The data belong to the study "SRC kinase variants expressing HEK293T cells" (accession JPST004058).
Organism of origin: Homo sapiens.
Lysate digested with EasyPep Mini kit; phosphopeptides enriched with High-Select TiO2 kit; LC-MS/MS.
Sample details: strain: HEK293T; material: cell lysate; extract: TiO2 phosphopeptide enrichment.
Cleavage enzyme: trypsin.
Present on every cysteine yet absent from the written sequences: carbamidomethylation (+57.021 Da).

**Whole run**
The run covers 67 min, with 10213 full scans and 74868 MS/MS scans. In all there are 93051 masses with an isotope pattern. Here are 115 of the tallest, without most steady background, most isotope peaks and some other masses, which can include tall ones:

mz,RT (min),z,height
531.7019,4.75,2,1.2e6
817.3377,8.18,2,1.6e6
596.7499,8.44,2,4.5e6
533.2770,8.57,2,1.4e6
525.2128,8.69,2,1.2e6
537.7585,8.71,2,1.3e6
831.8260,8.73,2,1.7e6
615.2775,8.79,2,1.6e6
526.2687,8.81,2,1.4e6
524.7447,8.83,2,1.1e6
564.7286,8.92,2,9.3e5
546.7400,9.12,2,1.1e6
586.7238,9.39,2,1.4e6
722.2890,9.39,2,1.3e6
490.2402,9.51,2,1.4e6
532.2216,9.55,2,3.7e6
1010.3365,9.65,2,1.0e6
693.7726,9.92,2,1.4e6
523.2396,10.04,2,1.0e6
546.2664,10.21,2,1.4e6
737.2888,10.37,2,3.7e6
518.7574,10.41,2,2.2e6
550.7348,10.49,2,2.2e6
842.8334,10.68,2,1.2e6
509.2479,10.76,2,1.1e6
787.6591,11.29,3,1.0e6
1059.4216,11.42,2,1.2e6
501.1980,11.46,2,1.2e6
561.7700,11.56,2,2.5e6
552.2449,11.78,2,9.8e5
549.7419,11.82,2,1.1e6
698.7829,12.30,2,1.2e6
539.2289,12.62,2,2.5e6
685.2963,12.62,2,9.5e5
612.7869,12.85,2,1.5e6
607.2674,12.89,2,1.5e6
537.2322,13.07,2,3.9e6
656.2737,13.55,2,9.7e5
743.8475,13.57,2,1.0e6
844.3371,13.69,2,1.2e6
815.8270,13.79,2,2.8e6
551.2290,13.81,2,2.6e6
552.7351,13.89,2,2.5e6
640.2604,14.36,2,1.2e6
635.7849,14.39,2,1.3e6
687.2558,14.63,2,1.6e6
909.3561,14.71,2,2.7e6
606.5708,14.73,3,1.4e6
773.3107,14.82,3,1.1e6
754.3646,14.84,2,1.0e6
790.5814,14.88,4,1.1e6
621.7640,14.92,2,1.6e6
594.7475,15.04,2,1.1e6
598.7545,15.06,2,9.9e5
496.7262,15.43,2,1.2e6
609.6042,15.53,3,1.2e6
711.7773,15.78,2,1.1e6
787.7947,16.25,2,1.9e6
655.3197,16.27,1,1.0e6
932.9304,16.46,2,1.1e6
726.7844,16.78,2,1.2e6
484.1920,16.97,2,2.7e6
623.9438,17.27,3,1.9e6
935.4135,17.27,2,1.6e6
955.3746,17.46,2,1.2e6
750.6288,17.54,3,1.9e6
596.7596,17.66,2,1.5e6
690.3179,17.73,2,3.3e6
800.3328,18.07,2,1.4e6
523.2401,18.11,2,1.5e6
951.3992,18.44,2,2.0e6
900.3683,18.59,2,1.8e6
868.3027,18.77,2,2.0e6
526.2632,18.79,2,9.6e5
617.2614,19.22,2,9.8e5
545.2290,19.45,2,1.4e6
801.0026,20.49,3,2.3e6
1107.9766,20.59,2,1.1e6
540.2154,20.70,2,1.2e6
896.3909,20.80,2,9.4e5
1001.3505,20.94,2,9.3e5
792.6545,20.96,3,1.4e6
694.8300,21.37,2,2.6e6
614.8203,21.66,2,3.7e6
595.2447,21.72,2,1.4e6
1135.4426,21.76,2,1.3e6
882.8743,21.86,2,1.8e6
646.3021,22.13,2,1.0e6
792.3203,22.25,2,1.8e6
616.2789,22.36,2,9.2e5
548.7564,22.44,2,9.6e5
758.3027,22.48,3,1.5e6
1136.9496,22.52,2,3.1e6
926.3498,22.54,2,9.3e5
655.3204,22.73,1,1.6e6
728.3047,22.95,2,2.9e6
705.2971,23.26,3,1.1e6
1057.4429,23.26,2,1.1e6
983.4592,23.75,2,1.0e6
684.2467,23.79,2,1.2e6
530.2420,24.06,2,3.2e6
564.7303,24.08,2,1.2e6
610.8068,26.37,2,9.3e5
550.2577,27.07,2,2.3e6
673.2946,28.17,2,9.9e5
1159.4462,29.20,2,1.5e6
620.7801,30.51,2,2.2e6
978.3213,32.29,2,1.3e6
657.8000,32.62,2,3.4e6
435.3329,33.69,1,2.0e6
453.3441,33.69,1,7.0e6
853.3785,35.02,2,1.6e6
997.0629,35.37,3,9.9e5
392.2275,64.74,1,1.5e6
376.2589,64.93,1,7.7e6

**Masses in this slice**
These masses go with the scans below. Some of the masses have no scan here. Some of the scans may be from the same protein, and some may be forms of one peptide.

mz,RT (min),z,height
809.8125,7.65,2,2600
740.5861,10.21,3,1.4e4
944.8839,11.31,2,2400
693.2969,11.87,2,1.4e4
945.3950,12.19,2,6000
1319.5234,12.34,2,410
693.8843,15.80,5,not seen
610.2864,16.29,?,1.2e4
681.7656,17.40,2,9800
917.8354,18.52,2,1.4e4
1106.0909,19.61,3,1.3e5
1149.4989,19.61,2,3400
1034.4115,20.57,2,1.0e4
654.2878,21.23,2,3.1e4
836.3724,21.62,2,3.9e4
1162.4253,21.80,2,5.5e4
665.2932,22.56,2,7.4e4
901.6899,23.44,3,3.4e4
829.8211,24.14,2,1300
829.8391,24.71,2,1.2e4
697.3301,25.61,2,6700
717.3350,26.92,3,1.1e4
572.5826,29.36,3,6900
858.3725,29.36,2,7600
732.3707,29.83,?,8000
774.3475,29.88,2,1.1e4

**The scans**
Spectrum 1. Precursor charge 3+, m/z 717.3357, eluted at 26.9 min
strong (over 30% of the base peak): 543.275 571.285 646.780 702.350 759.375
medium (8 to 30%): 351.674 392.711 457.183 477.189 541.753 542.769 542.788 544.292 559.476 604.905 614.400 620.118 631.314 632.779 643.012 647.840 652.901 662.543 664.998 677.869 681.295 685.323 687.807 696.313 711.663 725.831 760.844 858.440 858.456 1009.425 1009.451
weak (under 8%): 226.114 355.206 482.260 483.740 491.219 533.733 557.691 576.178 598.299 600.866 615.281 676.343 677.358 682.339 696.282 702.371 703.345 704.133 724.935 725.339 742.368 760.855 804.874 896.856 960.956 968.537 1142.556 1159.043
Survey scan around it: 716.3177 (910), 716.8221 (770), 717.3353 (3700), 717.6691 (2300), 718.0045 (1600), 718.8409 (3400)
Ranked matches:
  S(ph)AASREDLVGPEVGASPQSGR (50%)
  SAAS(ph)REDLVGPEVGASPQSGR (40%)
Source protein: Ras-specific guanine nucleotide-releasing factor RalGPS2 (RALGPS2, Q86X27)
Assignments (first sequence): y8 (759.375) | b12(2+) (646.780) | y12(2+) (571.285) | y11(2+) isotope (543.275) | y7 (702.350) | y11(2+) (542.769) | y5 (544.292) | b13(2+) (696.313) | p-NH3(3+) (711.663) | y6 (631.314) | y7-NH3 (685.323) | y9 (858.440) | b13-NH3(2+) (687.807) | b9 (1009.425) | y7(2+) (351.674) | b10(2+) (533.733) | y14(2+) (677.358)

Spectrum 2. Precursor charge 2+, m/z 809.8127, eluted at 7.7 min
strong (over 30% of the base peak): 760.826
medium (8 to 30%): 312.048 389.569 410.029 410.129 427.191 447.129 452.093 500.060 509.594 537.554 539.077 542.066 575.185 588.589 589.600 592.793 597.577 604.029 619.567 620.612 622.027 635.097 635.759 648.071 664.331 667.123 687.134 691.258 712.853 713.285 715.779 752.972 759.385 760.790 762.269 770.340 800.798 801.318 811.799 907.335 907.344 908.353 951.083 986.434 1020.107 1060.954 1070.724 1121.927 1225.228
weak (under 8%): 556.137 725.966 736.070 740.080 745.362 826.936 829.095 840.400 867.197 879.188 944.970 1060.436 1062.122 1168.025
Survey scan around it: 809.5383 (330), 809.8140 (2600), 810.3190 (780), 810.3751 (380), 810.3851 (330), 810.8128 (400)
Ranked matches: unknown

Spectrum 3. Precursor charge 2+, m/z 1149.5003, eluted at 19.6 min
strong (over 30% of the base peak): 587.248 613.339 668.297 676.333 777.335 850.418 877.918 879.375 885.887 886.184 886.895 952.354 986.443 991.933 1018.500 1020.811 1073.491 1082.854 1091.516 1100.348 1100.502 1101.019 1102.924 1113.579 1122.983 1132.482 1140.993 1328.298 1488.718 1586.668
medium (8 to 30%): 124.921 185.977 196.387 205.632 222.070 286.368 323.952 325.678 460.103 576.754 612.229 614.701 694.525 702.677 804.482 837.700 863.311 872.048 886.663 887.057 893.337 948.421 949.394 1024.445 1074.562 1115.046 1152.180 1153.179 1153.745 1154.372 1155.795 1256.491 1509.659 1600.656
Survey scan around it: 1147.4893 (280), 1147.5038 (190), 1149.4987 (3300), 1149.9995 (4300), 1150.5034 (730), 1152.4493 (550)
Ranked matches:
  EVSPDPSTTGAAS(ph)PASSSAGGSAAR (80%)
Source protein: Endothelial transcription factor GATA-2 (GATA2, P23769), if the peptide is right
Assignments: y22(2+) (991.933) | p-NH3(2+) (1140.993) | y23-H3PO4(2+) (986.443) | y20(2+) (885.887) | y12 (1018.500) | p-H3PO4(2+) (1100.502) | y18-H3PO4 (1488.718) | y8 (676.333) | y18 (1586.668) | b11-H2O (1024.445)

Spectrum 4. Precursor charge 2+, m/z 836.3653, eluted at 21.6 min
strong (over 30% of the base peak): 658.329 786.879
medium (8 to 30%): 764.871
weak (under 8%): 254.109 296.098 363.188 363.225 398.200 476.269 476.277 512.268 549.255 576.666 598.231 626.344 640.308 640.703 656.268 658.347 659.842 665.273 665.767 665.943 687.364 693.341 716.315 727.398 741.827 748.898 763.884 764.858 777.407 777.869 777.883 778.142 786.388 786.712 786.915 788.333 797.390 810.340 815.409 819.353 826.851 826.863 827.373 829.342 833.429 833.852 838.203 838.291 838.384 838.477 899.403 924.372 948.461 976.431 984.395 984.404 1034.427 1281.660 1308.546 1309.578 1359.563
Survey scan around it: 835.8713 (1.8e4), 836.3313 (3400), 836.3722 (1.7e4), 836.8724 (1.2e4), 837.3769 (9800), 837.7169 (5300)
Ranked matches:
  STS(ph)PRDDEDIISEK (65%)
  S(ph)TSPRDDEDIISEK (20%)
Source protein: NEDD4-binding protein 2 (N4BP2, Q86UW6)
Assignments (first sequence): y3 (363.188) | y7 (833.429) | y12-H3PO4(2+) (693.341) | y4 (476.269) | y7-H2O (815.409) | y8 (948.461) | y6-NH3 (687.364)

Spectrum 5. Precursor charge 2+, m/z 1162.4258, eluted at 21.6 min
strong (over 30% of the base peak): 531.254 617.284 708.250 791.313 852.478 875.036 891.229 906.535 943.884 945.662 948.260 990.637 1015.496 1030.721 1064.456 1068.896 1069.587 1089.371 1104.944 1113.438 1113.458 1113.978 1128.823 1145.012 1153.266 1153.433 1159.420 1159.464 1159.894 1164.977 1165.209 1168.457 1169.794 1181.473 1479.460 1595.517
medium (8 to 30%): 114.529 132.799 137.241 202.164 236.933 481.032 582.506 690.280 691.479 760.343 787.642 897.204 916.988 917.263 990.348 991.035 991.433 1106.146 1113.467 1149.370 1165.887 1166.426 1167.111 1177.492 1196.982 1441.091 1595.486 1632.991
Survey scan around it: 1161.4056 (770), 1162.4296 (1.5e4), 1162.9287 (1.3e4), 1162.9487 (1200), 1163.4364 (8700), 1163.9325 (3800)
Ranked matches: not identified

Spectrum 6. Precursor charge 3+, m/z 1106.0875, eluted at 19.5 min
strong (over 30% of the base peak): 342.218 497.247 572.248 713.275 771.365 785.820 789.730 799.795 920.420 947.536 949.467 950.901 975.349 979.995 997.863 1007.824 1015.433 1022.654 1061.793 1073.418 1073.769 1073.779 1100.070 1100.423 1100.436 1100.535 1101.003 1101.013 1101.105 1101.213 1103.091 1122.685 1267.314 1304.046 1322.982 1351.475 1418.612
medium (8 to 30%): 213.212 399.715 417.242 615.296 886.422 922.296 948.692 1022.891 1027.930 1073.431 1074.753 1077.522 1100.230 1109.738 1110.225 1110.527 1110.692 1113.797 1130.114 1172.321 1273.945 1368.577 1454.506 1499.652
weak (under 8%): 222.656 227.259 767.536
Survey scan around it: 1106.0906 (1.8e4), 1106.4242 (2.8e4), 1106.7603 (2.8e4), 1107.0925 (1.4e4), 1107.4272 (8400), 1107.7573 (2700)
Ranked matches:
  ELVGDTGSQEGDHEPS(ph)GS(ph)ETEEDTSSSPHR (30%)
  ELVGDTGSQEGDHEPS(ph)GSET(ph)EEDTSSSPHR (10%)
  ELVGDTGSQEGDHEPSGS(ph)ET(ph)EEDTSSSPHR (5%)
Source protein: Small integral membrane protein 13 (SMIM13, P0DJ93), if the peptide is right
Assignments (first sequence): y19-H3PO4(2+) (1073.418) | p-H2O(3+) (1100.070) | p-H3PO4(3+) isotope (1073.769) | y9 (1015.433) | y24(2+) (1351.475) | p-NH3(3+) (1100.423) | y23(2+) (1322.982) | y14(2+) (799.795) | y7 (771.365) | b6 (615.296) | p-H3PO4(3+) (1073.431) | b27(2+) (1454.506)

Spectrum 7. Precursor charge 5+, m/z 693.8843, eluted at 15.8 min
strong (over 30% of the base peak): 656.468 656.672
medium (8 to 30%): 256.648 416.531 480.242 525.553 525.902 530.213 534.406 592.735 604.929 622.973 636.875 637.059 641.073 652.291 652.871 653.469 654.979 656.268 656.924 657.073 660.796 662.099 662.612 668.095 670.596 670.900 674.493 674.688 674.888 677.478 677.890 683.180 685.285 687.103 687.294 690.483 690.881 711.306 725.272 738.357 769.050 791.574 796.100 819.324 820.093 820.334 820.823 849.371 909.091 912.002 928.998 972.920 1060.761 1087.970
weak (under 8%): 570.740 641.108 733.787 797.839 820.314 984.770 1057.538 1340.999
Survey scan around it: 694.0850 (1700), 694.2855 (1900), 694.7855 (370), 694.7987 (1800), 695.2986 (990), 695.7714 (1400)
Ranked matches: none found

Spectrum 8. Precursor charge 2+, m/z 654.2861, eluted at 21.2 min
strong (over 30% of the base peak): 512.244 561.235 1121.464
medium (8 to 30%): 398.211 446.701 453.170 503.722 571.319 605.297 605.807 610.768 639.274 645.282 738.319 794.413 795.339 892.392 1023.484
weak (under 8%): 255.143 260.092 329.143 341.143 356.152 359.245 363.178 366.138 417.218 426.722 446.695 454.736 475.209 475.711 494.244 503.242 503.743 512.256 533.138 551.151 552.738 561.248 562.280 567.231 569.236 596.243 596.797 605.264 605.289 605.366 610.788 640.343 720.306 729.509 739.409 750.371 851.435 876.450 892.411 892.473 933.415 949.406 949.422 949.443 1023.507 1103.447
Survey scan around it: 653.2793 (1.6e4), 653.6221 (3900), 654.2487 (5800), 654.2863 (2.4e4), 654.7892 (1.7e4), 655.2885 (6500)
Ranked matches:
  ELLQS(ph)SGDNHK (30%)
  ELLQSS(ph)GDNHK (20%)
Source protein: Protein mono-ADP-ribosyltransferase PARP16 (PARP16, Q8N5Y8), if the peptide is right
Assignments (first sequence): p-H3PO4(2+) (605.297) | p-H2O(2+) (645.282) | b7 (795.339) | b6 (738.319) | y6-H2O (639.274) | y3 (398.211) | b6-H2O (720.306)

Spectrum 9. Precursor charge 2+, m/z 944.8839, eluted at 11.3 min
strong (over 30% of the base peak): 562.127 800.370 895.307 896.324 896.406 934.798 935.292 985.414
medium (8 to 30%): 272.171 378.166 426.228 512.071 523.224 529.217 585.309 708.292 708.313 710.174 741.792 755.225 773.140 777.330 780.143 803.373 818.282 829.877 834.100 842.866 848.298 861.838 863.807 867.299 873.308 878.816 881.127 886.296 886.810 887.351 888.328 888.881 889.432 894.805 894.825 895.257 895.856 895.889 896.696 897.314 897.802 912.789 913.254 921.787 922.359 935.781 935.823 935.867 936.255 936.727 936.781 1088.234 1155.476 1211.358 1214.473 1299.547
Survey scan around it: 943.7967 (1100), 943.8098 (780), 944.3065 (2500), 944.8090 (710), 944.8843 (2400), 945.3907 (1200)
Ranked matches:
  YKDDADS(ph)PTEDGDKPR (45%)
  YKDDADSPT(ph)EDGDKPR (10%)
Source protein: E3 ubiquitin-protein ligase MGRN1 (MGRN1, O60291), if the peptide is right
Assignments (first sequence): p-H2O(2+) (935.867) | b6 (708.292) | y2 (272.171) | p-H3PO4(2+) (895.889) | y13(2+) (741.792)

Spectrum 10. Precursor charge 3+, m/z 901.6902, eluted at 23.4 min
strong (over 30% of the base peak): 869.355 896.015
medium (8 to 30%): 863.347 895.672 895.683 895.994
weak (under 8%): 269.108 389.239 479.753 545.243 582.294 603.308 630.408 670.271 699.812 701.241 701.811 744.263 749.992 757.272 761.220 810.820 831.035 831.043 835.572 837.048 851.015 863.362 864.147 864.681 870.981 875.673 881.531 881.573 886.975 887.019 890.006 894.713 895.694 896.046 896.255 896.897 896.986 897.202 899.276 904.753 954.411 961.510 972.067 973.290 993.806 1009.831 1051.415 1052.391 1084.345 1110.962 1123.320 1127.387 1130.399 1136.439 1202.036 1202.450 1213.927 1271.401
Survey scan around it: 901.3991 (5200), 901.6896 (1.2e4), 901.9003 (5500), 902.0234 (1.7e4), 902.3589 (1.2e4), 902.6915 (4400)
Ranked matches:
  QNGS(ph)NDSDRYS(ph)DNEEDSKIELK (20%)
  QNGS(ph)NDSDRY(ph)SDNEEDSKIELK (20%)
  QNGSNDSDRY(ph)S(ph)DNEEDSKIELK (15%)
  QNGSNDS(ph)DRY(ph)SDNEEDSKIELK (15%)
Source protein: Lamina-associated polypeptide 2, isoforms beta/gamma (TMPO, P42167), if the peptide is right
Assignments (first sequence): p-NH3(3+) (896.015) | p-H2O(3+) (895.683) | b16(2+) (993.806) | b20-NH3(2+) (1213.927) | b12-H3PO4(2+) (701.241) | y8 (961.510) | b18-H3PO4(2+) (1052.391) | y3 (389.239) | y19(2+) (1202.450) | y5 (630.408)

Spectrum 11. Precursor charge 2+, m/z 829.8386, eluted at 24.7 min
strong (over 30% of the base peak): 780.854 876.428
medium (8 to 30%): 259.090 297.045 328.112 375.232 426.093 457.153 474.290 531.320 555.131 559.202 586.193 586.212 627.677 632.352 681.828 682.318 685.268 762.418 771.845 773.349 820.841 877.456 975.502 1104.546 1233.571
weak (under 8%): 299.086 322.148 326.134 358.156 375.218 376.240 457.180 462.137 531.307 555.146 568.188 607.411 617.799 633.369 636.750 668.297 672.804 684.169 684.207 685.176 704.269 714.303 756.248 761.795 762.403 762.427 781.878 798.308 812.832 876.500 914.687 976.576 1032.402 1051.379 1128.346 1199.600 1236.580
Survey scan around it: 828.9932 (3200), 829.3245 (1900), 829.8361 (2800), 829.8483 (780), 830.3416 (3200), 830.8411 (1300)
Ranked matches:
  S(ph)EEEEVDETGVEVK (99%)
Source protein: Nascent polypeptide-associated complex subunit alpha (NACA, Q13765) (or a close relative)
Assignments: p-H3PO4(2+) (780.854) | y8 (876.428) | b5-H3PO4 (586.193) | b3-H3PO4 (328.112) | b4 (555.131) | y10 (1104.546) | y5 (531.320) | y9 (975.502) | b6-H3PO4 (685.268) | b4-H3PO4 (457.153) | int(EE) (259.090) | b2 (297.045) | y11 (1233.571) | p-H2O(2+) (820.841) | y12(2+) (681.828) | y6 (632.352) | b3 (426.093) | y4 (474.290) | int(EEV) (358.156) | b5 (684.169) | y3 (375.218) | y12-H2O(2+) (672.804) | b9 (1128.346)

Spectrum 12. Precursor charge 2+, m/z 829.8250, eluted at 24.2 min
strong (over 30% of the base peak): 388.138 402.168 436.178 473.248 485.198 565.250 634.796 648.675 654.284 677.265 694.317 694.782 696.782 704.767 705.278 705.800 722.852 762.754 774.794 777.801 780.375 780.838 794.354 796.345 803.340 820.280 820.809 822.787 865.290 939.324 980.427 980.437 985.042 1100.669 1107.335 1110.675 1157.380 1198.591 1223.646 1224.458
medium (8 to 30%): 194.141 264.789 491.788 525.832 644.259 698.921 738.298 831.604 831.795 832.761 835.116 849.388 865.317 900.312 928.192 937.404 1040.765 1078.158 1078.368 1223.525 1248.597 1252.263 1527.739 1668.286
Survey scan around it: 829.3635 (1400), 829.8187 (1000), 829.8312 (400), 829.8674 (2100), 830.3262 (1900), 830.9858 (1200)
Ranked matches:
  SYGQY(ph)WTQEDSSK (85%)
Source protein: Centrosome-associated protein ALMS1 (ALMS1, Q8TCU4)
Assignments: y11(2+) (704.767) | p-H2O(2+) (820.809) | y5 (565.250) | b6 (865.290) | y12-NH3(2+) (777.801) | p-H3PO4(2+) (780.838) | b4 (436.178) | y7 (794.354) | y8 (980.427)

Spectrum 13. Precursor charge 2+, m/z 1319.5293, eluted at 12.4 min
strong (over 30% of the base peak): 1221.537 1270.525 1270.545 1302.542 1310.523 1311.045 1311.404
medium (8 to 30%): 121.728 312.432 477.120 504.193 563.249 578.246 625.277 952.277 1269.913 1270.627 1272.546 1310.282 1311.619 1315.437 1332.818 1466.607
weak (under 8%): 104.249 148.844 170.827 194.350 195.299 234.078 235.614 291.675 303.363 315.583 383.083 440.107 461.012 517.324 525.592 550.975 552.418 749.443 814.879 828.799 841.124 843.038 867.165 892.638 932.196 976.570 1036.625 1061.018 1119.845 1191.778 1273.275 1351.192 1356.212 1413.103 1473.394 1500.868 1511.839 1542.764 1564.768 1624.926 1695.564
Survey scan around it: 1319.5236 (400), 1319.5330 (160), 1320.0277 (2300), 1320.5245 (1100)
Ranked matches: no peptide assigned

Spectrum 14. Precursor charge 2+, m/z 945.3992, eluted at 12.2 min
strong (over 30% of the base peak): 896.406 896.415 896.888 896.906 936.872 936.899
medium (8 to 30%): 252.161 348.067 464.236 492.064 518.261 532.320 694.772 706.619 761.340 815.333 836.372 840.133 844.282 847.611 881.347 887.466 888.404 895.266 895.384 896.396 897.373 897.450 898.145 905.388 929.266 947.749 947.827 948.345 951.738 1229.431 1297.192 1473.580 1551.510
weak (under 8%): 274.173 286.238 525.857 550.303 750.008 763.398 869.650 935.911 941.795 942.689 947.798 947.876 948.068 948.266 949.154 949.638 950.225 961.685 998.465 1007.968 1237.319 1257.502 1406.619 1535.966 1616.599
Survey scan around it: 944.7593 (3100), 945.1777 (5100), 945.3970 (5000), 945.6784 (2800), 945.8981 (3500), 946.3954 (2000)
Ranked matches:
  KNSSTDQGS(ph)DEEGSLQK (75%)
  KNSSTDQGSDEEGS(ph)LQK (15%)
Source protein: General transcription factor 3C polypeptide 1 (GTF3C1, Q12789)
Assignments (first sequence): p-H3PO4(2+) isotope (896.906) | p-H3PO4(2+) (896.406) | p-NH3(2+) (936.872) | y8-NH3 (888.404) | b11 (1229.431) | y16(2+) (881.347) | b7 (761.340) | b5 (518.261) | y13 (1473.580) | y11 (1257.502)

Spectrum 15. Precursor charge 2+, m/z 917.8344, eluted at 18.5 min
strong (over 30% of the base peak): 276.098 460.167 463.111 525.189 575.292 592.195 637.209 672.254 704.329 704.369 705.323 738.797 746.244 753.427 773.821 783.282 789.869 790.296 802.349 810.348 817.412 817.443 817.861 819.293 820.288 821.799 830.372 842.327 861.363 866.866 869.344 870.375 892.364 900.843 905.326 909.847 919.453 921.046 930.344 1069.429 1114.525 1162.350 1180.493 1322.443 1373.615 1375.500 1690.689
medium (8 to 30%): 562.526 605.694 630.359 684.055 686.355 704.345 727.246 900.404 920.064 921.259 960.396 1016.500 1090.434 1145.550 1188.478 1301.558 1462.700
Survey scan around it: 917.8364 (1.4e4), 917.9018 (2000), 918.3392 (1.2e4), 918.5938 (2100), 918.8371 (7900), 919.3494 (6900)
Ranked matches:
  MS(ph)YEPNKDPY(ph)GSMR (50%)
  MSY(ph)EPNKDPY(ph)GSMR (5%)
Source protein: AT-rich interactive domain-containing protein 1A (ARID1A, O14497), if the peptide is right
Assignments (first sequence): y6 (790.296) | b7 (930.344) | y7 (905.326)

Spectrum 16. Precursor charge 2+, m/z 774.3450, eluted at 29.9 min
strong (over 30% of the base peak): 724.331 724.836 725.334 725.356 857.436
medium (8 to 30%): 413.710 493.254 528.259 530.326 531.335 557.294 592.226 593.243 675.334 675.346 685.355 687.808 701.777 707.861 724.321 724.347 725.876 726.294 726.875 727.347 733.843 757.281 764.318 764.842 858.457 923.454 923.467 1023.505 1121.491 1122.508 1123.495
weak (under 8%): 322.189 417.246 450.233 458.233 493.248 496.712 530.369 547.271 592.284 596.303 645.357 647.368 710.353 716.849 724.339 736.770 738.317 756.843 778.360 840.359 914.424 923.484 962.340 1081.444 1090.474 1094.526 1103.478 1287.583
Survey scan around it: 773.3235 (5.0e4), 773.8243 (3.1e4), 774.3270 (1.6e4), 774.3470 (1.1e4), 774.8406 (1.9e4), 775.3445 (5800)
Ranked matches:
  KDDVS(ph)PVMQFSSK (90%)
Source protein: Protein-associating with the carboxyl-terminal domain of ezrin (SCYL3, Q8IZE3)
Assignments: p-H3PO4(2+) (725.356) | y6 (727.347) | y8 (923.467) | y7(2+) (413.710) | y12-NH3(2+) (701.777) | y4-H2O (450.233) | b4 (458.233) | y9 (1090.474) | y5 (596.303)

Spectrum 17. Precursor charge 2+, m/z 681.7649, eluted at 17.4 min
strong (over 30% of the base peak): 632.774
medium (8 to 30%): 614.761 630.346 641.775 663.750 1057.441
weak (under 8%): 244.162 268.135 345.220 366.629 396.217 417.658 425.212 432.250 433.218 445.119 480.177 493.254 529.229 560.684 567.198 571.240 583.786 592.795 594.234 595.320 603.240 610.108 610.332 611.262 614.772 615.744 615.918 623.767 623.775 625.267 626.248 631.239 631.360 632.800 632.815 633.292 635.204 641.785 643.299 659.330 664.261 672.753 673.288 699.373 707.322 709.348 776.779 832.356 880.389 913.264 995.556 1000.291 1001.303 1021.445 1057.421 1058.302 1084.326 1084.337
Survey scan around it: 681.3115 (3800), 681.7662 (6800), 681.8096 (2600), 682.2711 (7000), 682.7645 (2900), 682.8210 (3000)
Ranked matches:
  (pyro)-QRS(ph)MS(ph)PTSTPK (99%)
Source protein: Pre-mRNA cleavage complex 2 protein Pcf11 (PCF11, O94913)
Assignments: p-H3PO4(2+) (632.774) | y6 (630.346) | b5-H3PO4 (635.204) | b7-H2O (913.264) | b6-H3PO4(2+) (366.629) | p-H2O(2+) (672.753) | b8-NH3 (1001.303) | y3 (345.220) | b8-H2O (1000.291) | b2 (268.135) | y10(2+) (626.248) | y7-H3PO4 (699.373) | y2 (244.162) | y4 (432.250)

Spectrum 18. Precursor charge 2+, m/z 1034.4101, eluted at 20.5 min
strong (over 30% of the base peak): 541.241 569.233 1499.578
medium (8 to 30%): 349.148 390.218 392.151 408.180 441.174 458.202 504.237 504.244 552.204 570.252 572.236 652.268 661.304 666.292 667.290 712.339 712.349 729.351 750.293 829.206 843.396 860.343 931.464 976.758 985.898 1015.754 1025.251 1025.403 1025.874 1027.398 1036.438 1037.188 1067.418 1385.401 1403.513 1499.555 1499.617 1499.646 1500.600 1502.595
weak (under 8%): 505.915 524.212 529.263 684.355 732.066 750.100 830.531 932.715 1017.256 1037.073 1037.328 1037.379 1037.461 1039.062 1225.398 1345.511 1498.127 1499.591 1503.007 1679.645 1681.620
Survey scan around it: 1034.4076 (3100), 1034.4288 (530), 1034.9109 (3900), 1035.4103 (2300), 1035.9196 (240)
Ranked matches:
  GYQGYPGGDY(ph)SGGPQDGGAGK (50%)
  GYQGYPGGDYS(ph)GGPQDGGAGK (40%)
Source protein: AT-rich interactive domain-containing protein 1A (ARID1A, O14497)
Assignments (first sequence): b5 (569.233) | a5 (541.241) | y16 (1499.578) | y16(2+) (750.293) | b3 (349.148) | y18(2+) (860.343) | p-H2O(2+) (1025.403) | y8-NH3 (712.339) | y8 (729.351) | y6 (504.244) | b5-NH3 (552.204) | b6 (666.292) | y10 (843.396) | b11 (1225.398) | y14 (1345.511)

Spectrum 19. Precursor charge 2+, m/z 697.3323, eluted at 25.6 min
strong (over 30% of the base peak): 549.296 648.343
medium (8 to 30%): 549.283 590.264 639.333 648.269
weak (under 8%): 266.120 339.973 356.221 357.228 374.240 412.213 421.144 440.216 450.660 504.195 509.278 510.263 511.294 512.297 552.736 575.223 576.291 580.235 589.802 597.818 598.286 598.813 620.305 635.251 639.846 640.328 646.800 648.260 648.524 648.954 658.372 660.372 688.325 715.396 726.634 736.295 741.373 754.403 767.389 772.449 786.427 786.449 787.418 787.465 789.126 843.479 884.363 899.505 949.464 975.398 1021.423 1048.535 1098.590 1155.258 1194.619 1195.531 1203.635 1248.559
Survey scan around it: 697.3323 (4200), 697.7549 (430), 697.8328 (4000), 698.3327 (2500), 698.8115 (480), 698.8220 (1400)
Ranked matches:
  TPS(ph)EIQFHQVK (99%)
Source protein: Mitogen-activated protein kinase kinase kinase kinase 2 (MAP4K2, Q12851)
Assignments: p-H3PO4(2+) (648.343) | y9-H3PO4(2+) (549.296) | y10(2+) (646.800) | y5 (658.372) | p-H2O(2+) (688.325) | y10-H3PO4(2+) (597.818) | y4 (511.294) | y7 (899.505) | y9(2+) (598.286) | y9 (1195.531) | y6 (786.427) | b6 (736.295) | y3 (374.240) | b5-H3PO4 (510.263) | y10-H3PO4 (1194.619)

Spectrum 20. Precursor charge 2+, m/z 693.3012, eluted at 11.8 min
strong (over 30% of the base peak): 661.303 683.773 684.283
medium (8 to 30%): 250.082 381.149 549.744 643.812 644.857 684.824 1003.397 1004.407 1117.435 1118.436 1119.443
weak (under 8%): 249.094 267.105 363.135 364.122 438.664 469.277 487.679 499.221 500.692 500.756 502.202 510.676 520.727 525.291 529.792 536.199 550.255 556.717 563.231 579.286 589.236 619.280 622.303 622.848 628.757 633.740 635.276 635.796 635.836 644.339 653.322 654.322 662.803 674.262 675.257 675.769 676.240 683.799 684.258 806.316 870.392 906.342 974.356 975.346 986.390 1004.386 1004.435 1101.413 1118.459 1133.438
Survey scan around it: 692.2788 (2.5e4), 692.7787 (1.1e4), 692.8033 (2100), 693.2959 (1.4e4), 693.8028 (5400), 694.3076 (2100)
Ranked matches:
  RPM(ox)DGTY(ph)GPPAK (85%)
  RPM(ox)DGT(ph)YGPPAK (5%)
Source protein: AT-rich interactive domain-containing protein 1A (ARID1A, O14497)
Assignments (first sequence): p-H2O(2+) (684.283) | p-CH4SO(2+) (661.303) | b8 (974.356) | b8(2+) (487.679) | y8 (870.392) | b9(2+) (536.199) | y5 (469.277)

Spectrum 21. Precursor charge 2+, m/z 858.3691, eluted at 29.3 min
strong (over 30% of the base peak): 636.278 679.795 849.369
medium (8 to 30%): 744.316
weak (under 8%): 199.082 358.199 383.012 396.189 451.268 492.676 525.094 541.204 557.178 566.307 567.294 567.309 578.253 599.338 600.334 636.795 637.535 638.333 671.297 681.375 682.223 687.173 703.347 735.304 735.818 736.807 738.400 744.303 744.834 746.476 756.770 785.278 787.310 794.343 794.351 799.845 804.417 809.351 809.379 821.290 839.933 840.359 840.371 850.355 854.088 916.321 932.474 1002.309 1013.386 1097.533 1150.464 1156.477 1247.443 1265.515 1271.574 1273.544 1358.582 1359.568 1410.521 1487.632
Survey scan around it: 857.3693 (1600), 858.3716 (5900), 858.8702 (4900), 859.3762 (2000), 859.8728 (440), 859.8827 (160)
Ranked matches:
  EVESPY(ph)EVHDYIR (98%)
Source protein: GRB10-interacting GYF protein 2 (GIGYF2, Q6Y7W6)
Assignments: p-H2O(2+) (849.369) | y10(2+) (679.795) | y9(2+) (636.278) | y11(2+) (744.316) | y3 (451.268) | p-H3PO4(2+) (809.379) | y11-H2O(2+) (735.304) | y10 (1358.582) | y8-H2O (1156.477) | b6 (785.278) | y11 (1487.632) | int(PY(ph)EVHD) (821.290) | b8 (1013.386) | b11-H2O (1410.521)

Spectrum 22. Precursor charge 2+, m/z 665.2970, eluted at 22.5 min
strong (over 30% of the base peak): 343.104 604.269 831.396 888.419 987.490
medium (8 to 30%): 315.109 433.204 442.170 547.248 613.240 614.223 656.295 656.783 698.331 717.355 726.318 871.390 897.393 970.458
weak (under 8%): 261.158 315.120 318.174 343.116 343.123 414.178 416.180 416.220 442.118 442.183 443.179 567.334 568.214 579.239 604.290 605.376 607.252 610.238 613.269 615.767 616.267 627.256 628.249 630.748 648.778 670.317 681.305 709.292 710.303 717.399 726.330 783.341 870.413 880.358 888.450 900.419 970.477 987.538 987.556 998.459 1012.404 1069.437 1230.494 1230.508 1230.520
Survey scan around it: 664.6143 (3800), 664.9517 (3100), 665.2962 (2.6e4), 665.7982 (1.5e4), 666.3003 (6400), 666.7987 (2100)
Ranked matches: no reliable match

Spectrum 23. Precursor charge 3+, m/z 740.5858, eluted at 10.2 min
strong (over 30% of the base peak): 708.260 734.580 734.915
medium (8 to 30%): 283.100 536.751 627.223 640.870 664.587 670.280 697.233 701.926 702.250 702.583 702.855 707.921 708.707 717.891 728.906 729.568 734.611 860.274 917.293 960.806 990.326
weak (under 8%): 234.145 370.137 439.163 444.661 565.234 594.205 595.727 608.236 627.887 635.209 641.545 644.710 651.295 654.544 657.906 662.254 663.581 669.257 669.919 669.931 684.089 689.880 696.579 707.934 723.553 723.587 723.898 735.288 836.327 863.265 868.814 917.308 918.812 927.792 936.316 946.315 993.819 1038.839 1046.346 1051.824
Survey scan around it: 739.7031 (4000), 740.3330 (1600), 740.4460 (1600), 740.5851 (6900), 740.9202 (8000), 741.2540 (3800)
Ranked matches:
  QNGSNDS(ph)DRYS(ph)DNEEDSK (45%)
  QNGSNDSDRY(ph)S(ph)DNEEDSK (25%)
  QNGSNDS(ph)DRY(ph)SDNEEDSK (15%)
Source protein: Lamina-associated polypeptide 2, isoforms beta/gamma (TMPO, P42167)
Assignments (first sequence): p-NH3(3+) (734.915) | p-H2O(3+) (734.580) | p-H3PO4(3+) isotope (708.260) | p-H3PO4(3+) (707.921) | y11-H3PO4(2+) (670.280) | b3-NH3 (283.100) | y14(2+) (917.293) | y13(2+) (860.274) | y15(2+) (960.806) | y17(2+) (1046.346) | y7 (836.327) | y2 (234.145) | b4-NH3 (370.137) | b14-NH3(2+) (863.265)

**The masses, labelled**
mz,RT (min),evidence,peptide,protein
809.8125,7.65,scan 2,unknown,-
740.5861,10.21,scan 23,QNGSNDS(ph)DRYS(ph)DNEEDSK (site uncertain),TMPO
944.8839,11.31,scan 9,YKDDADS(ph)PTEDGDKPR (only a guess),"MGRN1, if the peptide is right"
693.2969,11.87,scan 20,RPM(ox)DGTY(ph)GPPAK (site uncertain),ARID1A
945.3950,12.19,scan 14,KNSSTDQGS(ph)DEEGSLQK (site uncertain),GTF3C1
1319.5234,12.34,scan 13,unknown,-
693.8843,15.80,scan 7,unknown,-
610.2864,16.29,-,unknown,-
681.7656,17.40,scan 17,(pyro)-QRS(ph)MS(ph)PTSTPK,PCF11
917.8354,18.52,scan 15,MS(ph)YEPNKDPY(ph)GSMR (only a guess),"ARID1A, if the peptide is right"
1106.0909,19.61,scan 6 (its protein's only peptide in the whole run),ELVGDTGSQEGDHEPS(ph)GS(ph)ETEEDTSSSPHR (only a guess),"SMIM13, if the peptide is right (rests on one peptide)"
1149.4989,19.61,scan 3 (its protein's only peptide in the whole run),EVSPDPSTTGAAS(ph)PASSSAGGSAAR (uncertain),"GATA2, if the peptide is right (rests on one peptide)"
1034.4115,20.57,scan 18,GYQGYPGGDY(ph)SGGPQDGGAGK (site uncertain),ARID1A
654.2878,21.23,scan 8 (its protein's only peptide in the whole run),ELLQS(ph)SGDNHK (only a guess),"PARP16, if the peptide is right (rests on one peptide)"
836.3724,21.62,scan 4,STS(ph)PRDDEDIISEK (site uncertain),N4BP2
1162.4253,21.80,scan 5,unknown,-
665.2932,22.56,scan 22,unknown,-
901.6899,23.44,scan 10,QNGS(ph)NDSDRYS(ph)DNEEDSKIELK (only a guess),"TMPO, if the peptide is right"
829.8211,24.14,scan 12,SYGQY(ph)WTQEDSSK,ALMS1
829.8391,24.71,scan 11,S(ph)EEEEVDETGVEVK,NACA (or a close relative)
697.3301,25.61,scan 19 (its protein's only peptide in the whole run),TPS(ph)EIQFHQVK,MAP4K2 (rests on one peptide)
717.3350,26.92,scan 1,S(ph)AASREDLVGPEVGASPQSGR (site uncertain),RALGPS2
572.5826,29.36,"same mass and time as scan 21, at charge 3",EVESPY(ph)EVHDYIR,GIGYF2
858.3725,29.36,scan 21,EVESPY(ph)EVHDYIR,GIGYF2
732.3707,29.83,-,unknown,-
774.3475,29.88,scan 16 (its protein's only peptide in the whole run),KDDVS(ph)PVMQFSSK,SCYL3 (rests on one peptide)

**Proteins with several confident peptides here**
- Scans 18 and 20: 2 peptides of AT-rich interactive domain-containing protein 1A (ARID1A, O14497). These scans cover residues 307-327 and 1371-1382 of its 2285 residues. Scan 15 may belong here too.